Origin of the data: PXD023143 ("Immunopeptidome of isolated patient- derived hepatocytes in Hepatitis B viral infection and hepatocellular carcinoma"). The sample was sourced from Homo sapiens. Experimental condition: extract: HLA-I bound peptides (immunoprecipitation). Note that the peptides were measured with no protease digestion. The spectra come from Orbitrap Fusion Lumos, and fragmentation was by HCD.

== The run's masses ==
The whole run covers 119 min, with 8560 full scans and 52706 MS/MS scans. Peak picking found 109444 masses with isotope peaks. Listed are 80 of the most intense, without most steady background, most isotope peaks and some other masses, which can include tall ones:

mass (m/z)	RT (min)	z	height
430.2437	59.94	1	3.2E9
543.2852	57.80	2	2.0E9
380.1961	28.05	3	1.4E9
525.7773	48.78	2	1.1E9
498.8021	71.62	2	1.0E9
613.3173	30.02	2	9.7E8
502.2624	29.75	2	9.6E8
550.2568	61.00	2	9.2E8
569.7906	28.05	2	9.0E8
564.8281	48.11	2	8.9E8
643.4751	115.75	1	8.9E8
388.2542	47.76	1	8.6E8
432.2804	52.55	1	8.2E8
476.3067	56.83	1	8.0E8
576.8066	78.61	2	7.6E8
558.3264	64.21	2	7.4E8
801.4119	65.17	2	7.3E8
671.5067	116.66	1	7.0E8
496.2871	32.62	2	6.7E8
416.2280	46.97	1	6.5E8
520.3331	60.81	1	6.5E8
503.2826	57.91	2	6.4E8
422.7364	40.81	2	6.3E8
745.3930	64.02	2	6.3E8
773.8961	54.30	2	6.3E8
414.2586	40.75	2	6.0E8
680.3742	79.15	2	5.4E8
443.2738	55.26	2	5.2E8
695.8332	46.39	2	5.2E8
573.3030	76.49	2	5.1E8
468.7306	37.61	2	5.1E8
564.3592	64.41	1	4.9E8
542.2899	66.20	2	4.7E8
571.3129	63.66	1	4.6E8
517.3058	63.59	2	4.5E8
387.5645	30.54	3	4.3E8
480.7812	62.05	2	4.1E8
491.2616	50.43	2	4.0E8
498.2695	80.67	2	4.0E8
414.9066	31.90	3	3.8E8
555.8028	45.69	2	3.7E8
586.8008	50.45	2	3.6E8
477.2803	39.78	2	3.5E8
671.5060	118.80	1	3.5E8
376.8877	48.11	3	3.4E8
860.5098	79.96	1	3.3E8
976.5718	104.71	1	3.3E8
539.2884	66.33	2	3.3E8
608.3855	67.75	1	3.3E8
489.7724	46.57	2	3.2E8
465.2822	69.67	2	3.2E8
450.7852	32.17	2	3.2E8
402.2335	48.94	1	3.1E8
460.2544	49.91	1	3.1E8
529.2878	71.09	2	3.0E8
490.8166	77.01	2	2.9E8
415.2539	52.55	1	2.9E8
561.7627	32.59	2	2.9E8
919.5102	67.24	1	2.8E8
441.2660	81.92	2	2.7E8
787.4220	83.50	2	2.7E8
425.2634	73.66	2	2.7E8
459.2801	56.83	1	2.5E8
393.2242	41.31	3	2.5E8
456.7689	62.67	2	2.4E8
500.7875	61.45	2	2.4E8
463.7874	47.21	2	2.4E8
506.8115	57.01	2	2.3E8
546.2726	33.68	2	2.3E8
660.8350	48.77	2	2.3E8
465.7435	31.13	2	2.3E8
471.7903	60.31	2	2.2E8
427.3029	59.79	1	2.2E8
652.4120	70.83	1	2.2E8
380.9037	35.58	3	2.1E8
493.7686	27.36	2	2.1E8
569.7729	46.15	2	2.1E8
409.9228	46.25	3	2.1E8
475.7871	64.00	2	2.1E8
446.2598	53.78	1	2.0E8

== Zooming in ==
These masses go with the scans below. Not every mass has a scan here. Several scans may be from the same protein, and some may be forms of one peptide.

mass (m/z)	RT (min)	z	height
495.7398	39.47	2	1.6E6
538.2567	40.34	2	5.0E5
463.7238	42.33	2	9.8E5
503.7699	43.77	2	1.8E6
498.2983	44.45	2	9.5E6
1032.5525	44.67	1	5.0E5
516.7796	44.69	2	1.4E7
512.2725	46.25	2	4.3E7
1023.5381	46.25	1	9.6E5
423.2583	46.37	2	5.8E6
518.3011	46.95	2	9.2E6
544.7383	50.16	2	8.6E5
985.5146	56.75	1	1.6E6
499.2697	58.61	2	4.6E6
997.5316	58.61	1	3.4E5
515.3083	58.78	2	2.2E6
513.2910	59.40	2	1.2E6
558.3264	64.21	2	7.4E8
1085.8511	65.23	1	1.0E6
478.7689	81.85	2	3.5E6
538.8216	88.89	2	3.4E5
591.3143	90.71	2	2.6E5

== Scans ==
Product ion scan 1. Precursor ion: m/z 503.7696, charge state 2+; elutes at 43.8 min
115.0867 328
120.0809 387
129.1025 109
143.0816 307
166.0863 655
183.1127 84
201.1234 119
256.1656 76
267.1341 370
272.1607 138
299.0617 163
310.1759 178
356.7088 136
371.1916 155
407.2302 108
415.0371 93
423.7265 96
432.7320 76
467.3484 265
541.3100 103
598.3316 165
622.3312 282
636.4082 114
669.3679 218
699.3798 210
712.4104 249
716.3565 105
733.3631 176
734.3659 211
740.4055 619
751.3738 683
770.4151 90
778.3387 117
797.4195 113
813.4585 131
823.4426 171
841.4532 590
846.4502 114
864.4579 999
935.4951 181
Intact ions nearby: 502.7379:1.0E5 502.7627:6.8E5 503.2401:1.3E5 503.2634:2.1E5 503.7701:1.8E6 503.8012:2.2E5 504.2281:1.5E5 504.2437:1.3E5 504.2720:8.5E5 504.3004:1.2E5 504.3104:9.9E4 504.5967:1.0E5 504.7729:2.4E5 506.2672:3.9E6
Sequences that fit: {"AALERQATF": "near certain, 99%"}
Fragment annotation: 115.09 (a2), 120.08 (immonium F), 143.08 (b2), 166.09 (y1), 256.17 (b3), 267.13 (y2), 423.73 (y7-H2O^2), 432.73 (y7^2), 541.31 (b5), 622.33 (y5), 669.37 (b6), 712.41 (a7), 733.36 (y6-H2O), 740.41 (b7), 751.37 (y6), 813.46 (a8), 823.44 (b8-H2O), 841.45 (b8), 846.45 (y7-H2O), 864.46 (y7), 935.50 (y8)

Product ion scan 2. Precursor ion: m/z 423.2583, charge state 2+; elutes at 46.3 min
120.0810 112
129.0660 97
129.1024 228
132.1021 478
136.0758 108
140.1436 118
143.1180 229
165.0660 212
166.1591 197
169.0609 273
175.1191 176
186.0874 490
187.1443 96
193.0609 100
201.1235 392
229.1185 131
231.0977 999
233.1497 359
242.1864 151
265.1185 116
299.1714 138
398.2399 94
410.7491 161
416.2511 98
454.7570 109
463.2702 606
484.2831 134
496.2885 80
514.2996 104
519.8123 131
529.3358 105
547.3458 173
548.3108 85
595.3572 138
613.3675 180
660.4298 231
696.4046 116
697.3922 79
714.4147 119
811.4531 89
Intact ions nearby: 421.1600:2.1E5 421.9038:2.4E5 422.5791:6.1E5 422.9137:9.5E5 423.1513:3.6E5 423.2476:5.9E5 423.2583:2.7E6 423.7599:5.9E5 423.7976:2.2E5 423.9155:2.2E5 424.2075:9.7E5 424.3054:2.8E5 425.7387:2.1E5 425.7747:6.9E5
Sequences that fit: {"GQLKSVTI": "near certain, 99%"}
Fragment annotation: 132.10 (y1), 169.06 (b2-NH3), 186.09 (b2), 233.15 (y2), 299.17 (b3), 416.25 (int(KSVT)), 496.29 (b5-H2O), 514.30 (b5), 529.34 (y5-H2O), 547.35 (y5), 595.36 (b6-H2O), 613.37 (b6), 660.43 (y6), 696.40 (b7-H2O), 697.39 (b7-NH3), 714.41 (b7)

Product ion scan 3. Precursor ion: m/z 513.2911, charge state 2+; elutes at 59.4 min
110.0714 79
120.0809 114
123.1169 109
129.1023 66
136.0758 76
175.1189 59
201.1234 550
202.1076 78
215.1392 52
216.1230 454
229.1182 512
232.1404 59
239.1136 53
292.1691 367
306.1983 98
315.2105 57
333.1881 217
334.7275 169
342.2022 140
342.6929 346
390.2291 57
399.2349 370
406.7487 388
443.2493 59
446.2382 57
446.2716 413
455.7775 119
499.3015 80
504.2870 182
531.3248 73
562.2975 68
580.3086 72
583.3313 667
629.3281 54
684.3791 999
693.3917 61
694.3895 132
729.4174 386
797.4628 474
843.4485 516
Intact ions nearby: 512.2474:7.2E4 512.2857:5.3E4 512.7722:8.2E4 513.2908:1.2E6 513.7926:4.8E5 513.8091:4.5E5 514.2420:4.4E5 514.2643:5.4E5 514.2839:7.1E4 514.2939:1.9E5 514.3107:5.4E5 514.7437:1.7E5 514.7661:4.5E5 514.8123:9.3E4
Sequences that fit: {"DLLTHLTGR": "near certain, 99%"}
Fragment annotation: 110.07 (immonium H), 175.12 (y1), 201.12 (a2), 215.14 (int(LT)), 229.12 (b2), 232.14 (y2), 239.11 (int(TH)), 292.17 (y5^2), 333.19 (y3), 342.20 (b3), 342.69 (y6^2), 390.23 (y7-H2O^2), 399.23 (y7^2), 443.25 (b4), 446.27 (y4), 455.78 (y8^2), 504.29 (precursor-H2O^2), 562.30 (b5-H2O), 580.31 (b5), 583.33 (y5), 684.38 (y6), 693.39 (b6), 797.46 (y7)

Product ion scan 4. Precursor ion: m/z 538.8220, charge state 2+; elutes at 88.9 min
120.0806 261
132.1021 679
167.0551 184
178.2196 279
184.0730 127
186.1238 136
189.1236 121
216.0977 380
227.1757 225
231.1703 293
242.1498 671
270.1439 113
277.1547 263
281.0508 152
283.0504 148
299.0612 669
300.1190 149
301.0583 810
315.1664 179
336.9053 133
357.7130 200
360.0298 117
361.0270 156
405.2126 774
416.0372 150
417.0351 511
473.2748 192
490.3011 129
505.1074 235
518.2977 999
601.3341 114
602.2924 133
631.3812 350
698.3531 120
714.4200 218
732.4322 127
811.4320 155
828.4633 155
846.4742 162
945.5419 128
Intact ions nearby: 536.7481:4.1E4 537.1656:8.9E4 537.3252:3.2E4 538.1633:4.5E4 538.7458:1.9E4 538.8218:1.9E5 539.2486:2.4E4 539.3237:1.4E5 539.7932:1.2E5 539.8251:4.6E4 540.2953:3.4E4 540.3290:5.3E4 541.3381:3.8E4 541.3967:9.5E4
Sequences that fit: {"LQYIITNVL": "near certain, 99%"}
Fragment annotation: 132.10 (y1), 216.10 (int(TN)), 227.18 (int(II)), 231.17 (y2), 242.15 (b2), 277.15 (int(YI)), 315.17 (int(TNV)), 405.21 (b3), 490.30 (a4), 518.30 (b4), 631.38 (b5), 714.42 (b6-H2O), 732.43 (b6), 828.46 (b7-H2O), 846.47 (b7), 945.54 (b8)

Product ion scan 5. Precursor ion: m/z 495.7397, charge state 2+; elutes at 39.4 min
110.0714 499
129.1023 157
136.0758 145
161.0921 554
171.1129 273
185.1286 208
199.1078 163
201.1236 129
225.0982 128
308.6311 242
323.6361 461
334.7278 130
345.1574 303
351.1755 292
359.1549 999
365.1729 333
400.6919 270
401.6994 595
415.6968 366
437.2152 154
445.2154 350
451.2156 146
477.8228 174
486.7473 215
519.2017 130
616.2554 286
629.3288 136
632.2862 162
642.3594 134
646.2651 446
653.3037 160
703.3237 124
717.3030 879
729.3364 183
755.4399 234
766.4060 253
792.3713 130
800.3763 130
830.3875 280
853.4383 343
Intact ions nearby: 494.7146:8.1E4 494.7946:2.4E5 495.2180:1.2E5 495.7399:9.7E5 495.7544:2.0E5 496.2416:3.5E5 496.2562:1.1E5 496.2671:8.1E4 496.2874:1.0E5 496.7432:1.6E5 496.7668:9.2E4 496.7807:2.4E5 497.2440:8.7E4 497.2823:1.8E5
Sequences that fit: {"TPYM(+15.99)HALAA": "near certain, 99%"}
Fragment annotation: 110.07 (immonium H), 136.08 (immonium Y), 161.09 (y2), 171.11 (a2), 185.13 (int(AL)), 199.11 (b2), 323.64 (b5^2), 359.15 (b6^2), 415.70 (b7^2), 445.22 (y8^2), 451.22 (b8^2), 519.20 (int(YM(+15.99)HA)), 616.26 (int(PYM(+15.99)HA)), 646.27 (b5), 653.30 (b6-CH4SO), 717.30 (b6), 729.34 (int(PYM(+15.99)HAL)), 792.37 (y7), 830.39 (b7)

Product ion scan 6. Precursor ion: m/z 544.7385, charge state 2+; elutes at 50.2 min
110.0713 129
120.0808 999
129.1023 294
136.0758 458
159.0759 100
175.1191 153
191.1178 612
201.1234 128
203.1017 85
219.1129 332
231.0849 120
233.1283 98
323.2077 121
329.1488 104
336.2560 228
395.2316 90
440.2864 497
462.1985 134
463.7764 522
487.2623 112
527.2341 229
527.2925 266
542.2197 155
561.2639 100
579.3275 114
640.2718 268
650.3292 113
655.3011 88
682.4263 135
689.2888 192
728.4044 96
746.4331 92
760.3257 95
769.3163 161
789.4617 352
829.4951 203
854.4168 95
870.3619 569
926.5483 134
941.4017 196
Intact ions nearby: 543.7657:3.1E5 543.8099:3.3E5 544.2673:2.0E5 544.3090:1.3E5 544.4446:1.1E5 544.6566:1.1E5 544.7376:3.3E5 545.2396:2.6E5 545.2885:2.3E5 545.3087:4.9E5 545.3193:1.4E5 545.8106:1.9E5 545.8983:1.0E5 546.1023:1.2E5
Sequences that fit: {"FATESSHFY": "near certain, 99%"}
Fragment annotation: 110.07 (immonium H), 120.08 (immonium F), 136.08 (immonium Y), 191.12 (a2), 219.11 (b2), 329.15 (y2), 462.20 (y8-H2O^2), 640.27 (y5), 760.33 (b7), 769.32 (y6), 870.36 (y7), 941.40 (y8)

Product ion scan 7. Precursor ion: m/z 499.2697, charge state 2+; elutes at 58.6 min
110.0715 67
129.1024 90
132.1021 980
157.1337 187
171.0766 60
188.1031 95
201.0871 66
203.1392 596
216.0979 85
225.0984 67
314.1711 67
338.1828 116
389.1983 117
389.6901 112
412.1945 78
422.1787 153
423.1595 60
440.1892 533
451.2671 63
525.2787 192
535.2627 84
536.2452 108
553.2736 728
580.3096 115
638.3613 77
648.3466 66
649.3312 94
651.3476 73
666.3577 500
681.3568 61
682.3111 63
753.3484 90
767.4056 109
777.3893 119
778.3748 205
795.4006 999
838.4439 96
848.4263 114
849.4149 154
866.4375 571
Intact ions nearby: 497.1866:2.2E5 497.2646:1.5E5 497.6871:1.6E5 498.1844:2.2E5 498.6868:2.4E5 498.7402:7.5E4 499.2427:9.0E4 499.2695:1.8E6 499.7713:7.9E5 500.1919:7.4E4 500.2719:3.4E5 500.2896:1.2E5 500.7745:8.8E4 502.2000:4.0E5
Sequences that fit: {"NTSHILEAI": "near certain, 99%"}
Fragment annotation: 110.07 (immonium H), 132.10 (y1), 188.10 (a2), 201.09 (int(EA)), 203.14 (y2), 216.10 (b2), 225.10 (int(SH)), 314.17 (y3-H2O), 338.18 (int(SHI)), 389.20 (b7-H2O^2), 389.69 (b7-NH3^2), 412.19 (a4), 422.18 (b4-H2O), 423.16 (b4-NH3), 440.19 (b4), 451.27 (int(SHIL)), 525.28 (a5), 535.26 (b5-H2O), 536.25 (b5-NH3), 553.27 (b5), 638.36 (a6), 648.35 (b6-H2O), 649.33 (b6-NH3), 666.36 (b6), 767.41 (a7), 777.39 (b7-H2O), 778.37 (b7-NH3), 795.40 (b7), 838.44 (a8), 848.43 (b8-H2O), 849.41 (b8-NH3), 866.44 (b8)

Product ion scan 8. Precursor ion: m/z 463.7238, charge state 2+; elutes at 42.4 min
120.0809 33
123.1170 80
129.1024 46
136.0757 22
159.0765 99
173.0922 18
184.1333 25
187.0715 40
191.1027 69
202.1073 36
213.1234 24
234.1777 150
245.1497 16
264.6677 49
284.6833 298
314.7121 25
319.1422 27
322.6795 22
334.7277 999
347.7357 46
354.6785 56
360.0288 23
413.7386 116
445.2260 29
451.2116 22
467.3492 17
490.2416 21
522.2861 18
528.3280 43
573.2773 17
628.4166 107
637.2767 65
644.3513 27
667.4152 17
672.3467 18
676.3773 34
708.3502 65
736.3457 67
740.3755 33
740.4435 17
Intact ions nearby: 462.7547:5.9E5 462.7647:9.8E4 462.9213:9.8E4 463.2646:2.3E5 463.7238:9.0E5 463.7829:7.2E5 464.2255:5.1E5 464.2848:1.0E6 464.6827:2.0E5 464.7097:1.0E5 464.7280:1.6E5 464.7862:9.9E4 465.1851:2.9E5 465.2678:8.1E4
Sequences that fit: {"DAFRM(+15.99)VTA": "near certain, 99%"}
Fragment annotation: 120.08 (immonium F), 159.08 (a2), 173.09 (y2-H2O), 187.07 (b2), 191.10 (y2), 319.14 (b5^2), 490.24 (b4), 573.28 (b5-CH4SO), 637.28 (b5), 672.35 (b6-CH4SO), 676.38 (y6-CH4SO), 708.35 (a6), 736.35 (b6), 740.38 (y6)

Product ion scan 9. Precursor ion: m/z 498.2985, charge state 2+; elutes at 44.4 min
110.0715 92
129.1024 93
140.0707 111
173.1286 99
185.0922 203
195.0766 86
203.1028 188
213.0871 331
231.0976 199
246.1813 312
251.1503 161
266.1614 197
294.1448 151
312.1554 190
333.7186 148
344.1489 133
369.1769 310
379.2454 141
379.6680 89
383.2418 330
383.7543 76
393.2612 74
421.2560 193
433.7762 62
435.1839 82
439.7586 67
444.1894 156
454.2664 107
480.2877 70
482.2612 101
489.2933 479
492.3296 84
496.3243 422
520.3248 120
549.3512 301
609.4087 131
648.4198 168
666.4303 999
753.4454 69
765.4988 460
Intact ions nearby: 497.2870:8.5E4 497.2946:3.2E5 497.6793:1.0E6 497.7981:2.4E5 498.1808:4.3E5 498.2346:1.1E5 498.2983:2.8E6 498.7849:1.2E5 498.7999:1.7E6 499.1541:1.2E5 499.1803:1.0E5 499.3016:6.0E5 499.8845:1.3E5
Sequences that fit: {"ETVGILHKV": "near certain, 99%"}
Fragment annotation: 110.07 (immonium H), 203.10 (a2), 213.09 (b2-H2O), 231.10 (b2), 246.18 (y2), 251.15 (int(LH)), 266.16 (int(HK)), 312.16 (b3-H2O), 333.72 (y6^2), 369.18 (b4-H2O), 379.25 (int(LHK)), 383.24 (y3), 421.26 (int(GILH)), 433.78 (y8^2), 439.76 (b8^2), 482.26 (b5-H2O), 489.29 (precursor-H2O^2), 492.33 (int(ILHK)), 496.32 (y4), 609.41 (y5), 666.43 (y6), 765.50 (y7)

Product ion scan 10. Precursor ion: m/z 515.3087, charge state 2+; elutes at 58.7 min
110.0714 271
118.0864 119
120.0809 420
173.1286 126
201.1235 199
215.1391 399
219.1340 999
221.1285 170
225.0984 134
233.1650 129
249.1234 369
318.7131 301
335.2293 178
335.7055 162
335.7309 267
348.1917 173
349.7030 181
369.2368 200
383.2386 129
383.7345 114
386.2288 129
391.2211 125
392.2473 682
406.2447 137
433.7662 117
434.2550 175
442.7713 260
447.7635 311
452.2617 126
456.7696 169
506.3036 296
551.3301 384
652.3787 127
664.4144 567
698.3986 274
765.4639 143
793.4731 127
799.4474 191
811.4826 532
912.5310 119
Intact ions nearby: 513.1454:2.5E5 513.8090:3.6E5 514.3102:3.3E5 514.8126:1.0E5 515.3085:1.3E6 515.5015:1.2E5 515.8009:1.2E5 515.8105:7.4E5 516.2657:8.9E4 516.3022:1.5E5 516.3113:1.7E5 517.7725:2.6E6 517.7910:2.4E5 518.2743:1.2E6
Sequences that fit: {"HSKVVIFTV": "near certain, 99%"}
Fragment annotation: 110.07 (immonium H), 118.09 (y1), 120.08 (immonium F), 201.12 (y2-H2O), 219.13 (y2), 221.13 (int(FT-CO)), 225.10 (b2), 249.12 (int(FT)), 348.19 (y3-H2O), 406.24 (b7^2), 434.26 (b4-H2O), 447.76 (b8-H2O^2), 452.26 (b4), 456.77 (b8^2), 506.30 (precursor-H2O^2), 551.33 (b5), 664.41 (b6), 793.47 (b7-H2O), 811.48 (b7), 912.53 (b8)

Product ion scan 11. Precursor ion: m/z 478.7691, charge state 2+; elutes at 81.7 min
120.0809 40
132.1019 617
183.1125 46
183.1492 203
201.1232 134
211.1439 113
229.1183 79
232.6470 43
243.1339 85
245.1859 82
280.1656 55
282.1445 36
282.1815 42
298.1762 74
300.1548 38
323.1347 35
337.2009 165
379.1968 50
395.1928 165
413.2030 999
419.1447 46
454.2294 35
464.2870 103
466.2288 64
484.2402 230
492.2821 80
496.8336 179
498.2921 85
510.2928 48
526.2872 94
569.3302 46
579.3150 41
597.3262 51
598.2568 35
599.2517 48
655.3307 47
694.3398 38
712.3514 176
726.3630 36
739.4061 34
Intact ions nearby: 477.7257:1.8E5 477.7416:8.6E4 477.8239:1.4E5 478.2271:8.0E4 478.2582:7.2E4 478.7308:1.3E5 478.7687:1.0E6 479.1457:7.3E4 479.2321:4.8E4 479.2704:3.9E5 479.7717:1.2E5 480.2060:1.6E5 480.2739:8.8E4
Sequences that fit: {"EVAPISDII": "near certain, 99%"}
Fragment annotation: 132.10 (y1), 201.12 (a2), 229.12 (b2), 245.19 (y2), 280.17 (int(PIS-H2O)), 282.14 (b3-H2O), 282.18 (int(API)), 298.18 (int(PIS)), 300.15 (b3), 379.20 (b4-H2O), 413.20 (int(PISD)), 492.28 (b5-H2O), 510.29 (b5), 526.29 (int(PISDI)), 569.33 (a6), 579.32 (b6-H2O), 597.33 (b6), 694.34 (b7-H2O), 712.35 (b7)

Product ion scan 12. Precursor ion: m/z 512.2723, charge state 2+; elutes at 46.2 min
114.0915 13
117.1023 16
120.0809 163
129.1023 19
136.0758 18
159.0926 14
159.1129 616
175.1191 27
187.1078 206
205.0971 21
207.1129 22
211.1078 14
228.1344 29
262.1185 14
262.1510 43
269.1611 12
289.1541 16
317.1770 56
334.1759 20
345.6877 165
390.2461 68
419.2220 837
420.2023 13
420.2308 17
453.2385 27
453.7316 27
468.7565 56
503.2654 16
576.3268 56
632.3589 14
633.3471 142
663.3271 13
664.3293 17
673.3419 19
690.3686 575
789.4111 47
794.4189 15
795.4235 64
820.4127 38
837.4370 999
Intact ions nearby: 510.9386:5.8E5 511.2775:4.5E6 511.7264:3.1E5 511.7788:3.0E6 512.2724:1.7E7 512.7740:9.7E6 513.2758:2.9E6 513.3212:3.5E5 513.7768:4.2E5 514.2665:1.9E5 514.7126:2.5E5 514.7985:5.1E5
Sequences that fit: {"SVFGGWKSR": "near certain, 99%"}
Fragment annotation: 120.08 (immonium F), 159.09 (immonium W), 159.11 (a2), 175.12 (y1), 187.11 (b2), 205.10 (int(FG)), 262.12 (int(FGG)), 262.15 (y2), 317.18 (y5^2), 334.18 (b3), 345.69 (y6^2), 390.25 (y3), 419.22 (y7^2), 468.76 (y8^2), 503.27 (precursor-H2O^2), 576.33 (y4), 633.35 (y5), 673.34 (y6-NH3), 690.37 (y6), 820.41 (y7-NH3), 837.44 (y7)

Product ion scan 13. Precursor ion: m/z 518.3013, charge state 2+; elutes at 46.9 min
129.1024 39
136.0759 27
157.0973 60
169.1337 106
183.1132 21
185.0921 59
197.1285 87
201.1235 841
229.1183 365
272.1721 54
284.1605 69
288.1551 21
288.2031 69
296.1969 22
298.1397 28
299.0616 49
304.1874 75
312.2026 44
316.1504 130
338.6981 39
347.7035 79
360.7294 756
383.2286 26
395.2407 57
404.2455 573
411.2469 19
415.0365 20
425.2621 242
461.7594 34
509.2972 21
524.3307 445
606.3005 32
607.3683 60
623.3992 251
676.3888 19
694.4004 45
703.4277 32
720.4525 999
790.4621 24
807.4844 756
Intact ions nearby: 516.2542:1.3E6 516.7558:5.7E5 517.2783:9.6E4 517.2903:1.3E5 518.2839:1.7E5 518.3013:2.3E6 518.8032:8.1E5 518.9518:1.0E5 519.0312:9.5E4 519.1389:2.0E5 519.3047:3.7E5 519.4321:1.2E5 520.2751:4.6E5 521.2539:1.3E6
Sequences that fit: {"DISPVVHRI": "near certain, 99%"}
Fragment annotation: 157.10 (int(SP-CO)), 169.13 (int(PV-CO)), 185.09 (int(SP)), 197.13 (int(PV)), 201.12 (a2), 229.12 (b2), 284.16 (int(SPV)), 288.16 (a3), 288.20 (y2), 296.20 (int(PVV)), 298.14 (b3-H2O), 312.20 (y5^2), 316.15 (b3), 360.73 (y6^2), 383.23 (int(SPVV)), 395.24 (y7-H2O^2), 404.25 (y7^2), 425.26 (y3), 509.30 (precursor-H2O^2), 524.33 (y4), 623.40 (y5), 703.43 (y6-NH3), 720.45 (y6), 790.46 (y7-NH3), 807.48 (y7)

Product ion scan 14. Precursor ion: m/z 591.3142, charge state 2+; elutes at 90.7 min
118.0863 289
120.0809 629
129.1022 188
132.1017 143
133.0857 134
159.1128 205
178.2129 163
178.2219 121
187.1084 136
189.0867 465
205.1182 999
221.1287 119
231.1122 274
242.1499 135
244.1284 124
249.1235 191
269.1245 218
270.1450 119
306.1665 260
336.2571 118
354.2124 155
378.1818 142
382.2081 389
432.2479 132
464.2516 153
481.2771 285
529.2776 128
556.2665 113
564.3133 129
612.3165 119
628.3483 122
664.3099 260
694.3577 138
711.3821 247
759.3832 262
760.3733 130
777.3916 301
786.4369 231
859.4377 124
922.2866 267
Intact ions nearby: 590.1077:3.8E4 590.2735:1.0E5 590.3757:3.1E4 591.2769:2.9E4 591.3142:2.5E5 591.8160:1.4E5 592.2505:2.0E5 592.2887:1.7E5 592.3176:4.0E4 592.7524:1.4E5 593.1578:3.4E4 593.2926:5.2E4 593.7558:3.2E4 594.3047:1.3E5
Sequences that fit: {"FTFPGNLVTSV": "near certain, 99%"}
Fragment annotation: 118.09 (y1), 120.08 (immonium F), 187.11 (y2-H2O), 189.09 (int(TS)), 205.12 (y2), 221.13 (a2), 231.11 (b2-H2O), 249.12 (b2), 269.12 (int(PGN)), 306.17 (y3), 378.18 (b3-H2O), 382.21 (int(PGNL)), 481.28 (int(PGNLV)), 664.31 (b6), 759.38 (b7-H2O), 760.37 (b7-NH3), 777.39 (b7), 786.44 (y8), 859.44 (b8-NH3)

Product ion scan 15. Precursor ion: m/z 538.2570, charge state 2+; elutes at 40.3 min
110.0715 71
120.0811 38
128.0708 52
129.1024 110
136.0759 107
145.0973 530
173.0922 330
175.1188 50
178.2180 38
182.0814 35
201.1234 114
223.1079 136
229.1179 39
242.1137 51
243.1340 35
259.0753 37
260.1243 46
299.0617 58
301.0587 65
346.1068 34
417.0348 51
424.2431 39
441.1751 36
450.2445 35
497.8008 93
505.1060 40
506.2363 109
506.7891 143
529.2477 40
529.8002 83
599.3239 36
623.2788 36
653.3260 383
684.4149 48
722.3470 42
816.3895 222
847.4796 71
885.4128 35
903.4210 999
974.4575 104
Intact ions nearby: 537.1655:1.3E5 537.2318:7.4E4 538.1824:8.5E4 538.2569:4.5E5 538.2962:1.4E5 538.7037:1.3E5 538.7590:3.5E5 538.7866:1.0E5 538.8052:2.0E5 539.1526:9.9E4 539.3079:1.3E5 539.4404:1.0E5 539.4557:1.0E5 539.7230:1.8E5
Sequences that fit: {"TASYDTRVY": "near certain, 99%"}
Fragment annotation: 136.08 (immonium Y), 145.10 (a2), 173.09 (b2), 182.08 (y1), 242.11 (b3-H2O), 260.12 (b3), 529.25 (precursor-H2O^2), 653.33 (y5), 816.39 (y6), 885.41 (y7-H2O), 903.42 (y7), 974.46 (y8)

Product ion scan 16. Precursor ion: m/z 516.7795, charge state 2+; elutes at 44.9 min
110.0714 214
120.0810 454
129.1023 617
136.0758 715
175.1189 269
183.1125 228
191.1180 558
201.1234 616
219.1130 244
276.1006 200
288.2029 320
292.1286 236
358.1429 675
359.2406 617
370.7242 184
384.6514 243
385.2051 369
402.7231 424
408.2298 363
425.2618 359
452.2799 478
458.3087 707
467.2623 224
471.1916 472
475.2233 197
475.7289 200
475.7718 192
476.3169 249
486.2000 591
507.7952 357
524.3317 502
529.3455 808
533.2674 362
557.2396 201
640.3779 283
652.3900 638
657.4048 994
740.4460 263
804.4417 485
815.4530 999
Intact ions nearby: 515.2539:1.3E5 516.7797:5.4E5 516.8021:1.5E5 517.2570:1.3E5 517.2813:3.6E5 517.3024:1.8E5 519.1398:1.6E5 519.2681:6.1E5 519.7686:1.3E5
Sequences that fit: {"EVM(+15.99)QAVARL": "near certain, 99%"}
Fragment annotation: 201.12 (a2), 288.20 (y2), 358.14 (b3-H2O), 359.24 (y3), 370.72 (y7-CH4SO^2), 402.72 (y7^2), 458.31 (y4), 486.20 (b4-H2O), 529.35 (y5), 557.24 (b5-H2O), 640.38 (y6-NH3), 657.40 (y6), 740.45 (y7-CH4SO), 804.44 (y7)

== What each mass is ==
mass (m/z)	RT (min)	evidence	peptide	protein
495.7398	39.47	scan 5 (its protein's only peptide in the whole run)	TPYM(+15.99)HALAA	GAMT (rests on one peptide)
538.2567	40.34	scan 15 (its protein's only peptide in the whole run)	TASYDTRVY	WSB1 (rests on one peptide)
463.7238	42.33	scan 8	DAFRM(+15.99)VTA	GFOD2
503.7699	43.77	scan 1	AALERQATF	LAMB2
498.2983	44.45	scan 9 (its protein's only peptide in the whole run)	ETVGILHKV	GRAMD2B (rests on one peptide)
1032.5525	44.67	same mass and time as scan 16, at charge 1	EVM(+15.99)QAVARL	TCAF1
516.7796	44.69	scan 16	EVM(+15.99)QAVARL	TCAF1
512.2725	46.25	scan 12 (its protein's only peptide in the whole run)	SVFGGWKSR	ADH6 (rests on one peptide)
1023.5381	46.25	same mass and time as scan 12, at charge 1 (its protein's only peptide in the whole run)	SVFGGWKSR	ADH6 (rests on one peptide)
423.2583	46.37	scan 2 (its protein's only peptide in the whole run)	GQLKSVTI	DNAJB2 (rests on one peptide)
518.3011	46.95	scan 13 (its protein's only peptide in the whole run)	DISPVVHRI	PAQR7 (rests on one peptide)
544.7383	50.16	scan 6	FATESSHFY	DUSP16
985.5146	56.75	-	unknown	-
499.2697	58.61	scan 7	NTSHILEAI	DUSP16
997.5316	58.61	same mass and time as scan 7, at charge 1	NTSHILEAI	DUSP16
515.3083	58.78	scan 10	HSKVVIFTV	UEVLD
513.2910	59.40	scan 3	DLLTHLTGR	GFOD2
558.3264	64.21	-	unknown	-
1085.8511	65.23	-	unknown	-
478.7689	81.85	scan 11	EVAPISDII	ETFA
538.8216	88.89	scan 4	LQYIITNVL	UEVLD
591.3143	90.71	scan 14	FTFPGNLVTSV	TCAF1

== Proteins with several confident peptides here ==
- Scans 3 and 8: 2 peptides of Glucose-fructose oxidoreductase domain-containing protein 2 (GFOD2, Q3B7J2). These scans cover residues 102-109 and 184-192 of its 385 residues.
- Scans 4 and 10: 2 peptides of Ubiquitin-conjugating enzyme E2 variant 3 (UEVLD, Q8IX04). These scans cover residues 245-253 and 326-334 of its 471 residues.
- Scans 6 and 7: 2 peptides of Dual specificity protein phosphatase 16 (DUSP16, Q9BY84). These scans cover residues 38-46 and 559-567 of its 665 residues.
- Scans 14 and 16: 2 peptides of TRPM8 channel-associated factor 1 (TCAF1, Q9Y4C2). These scans cover residues 168-178 and 693-701 of its 921 residues.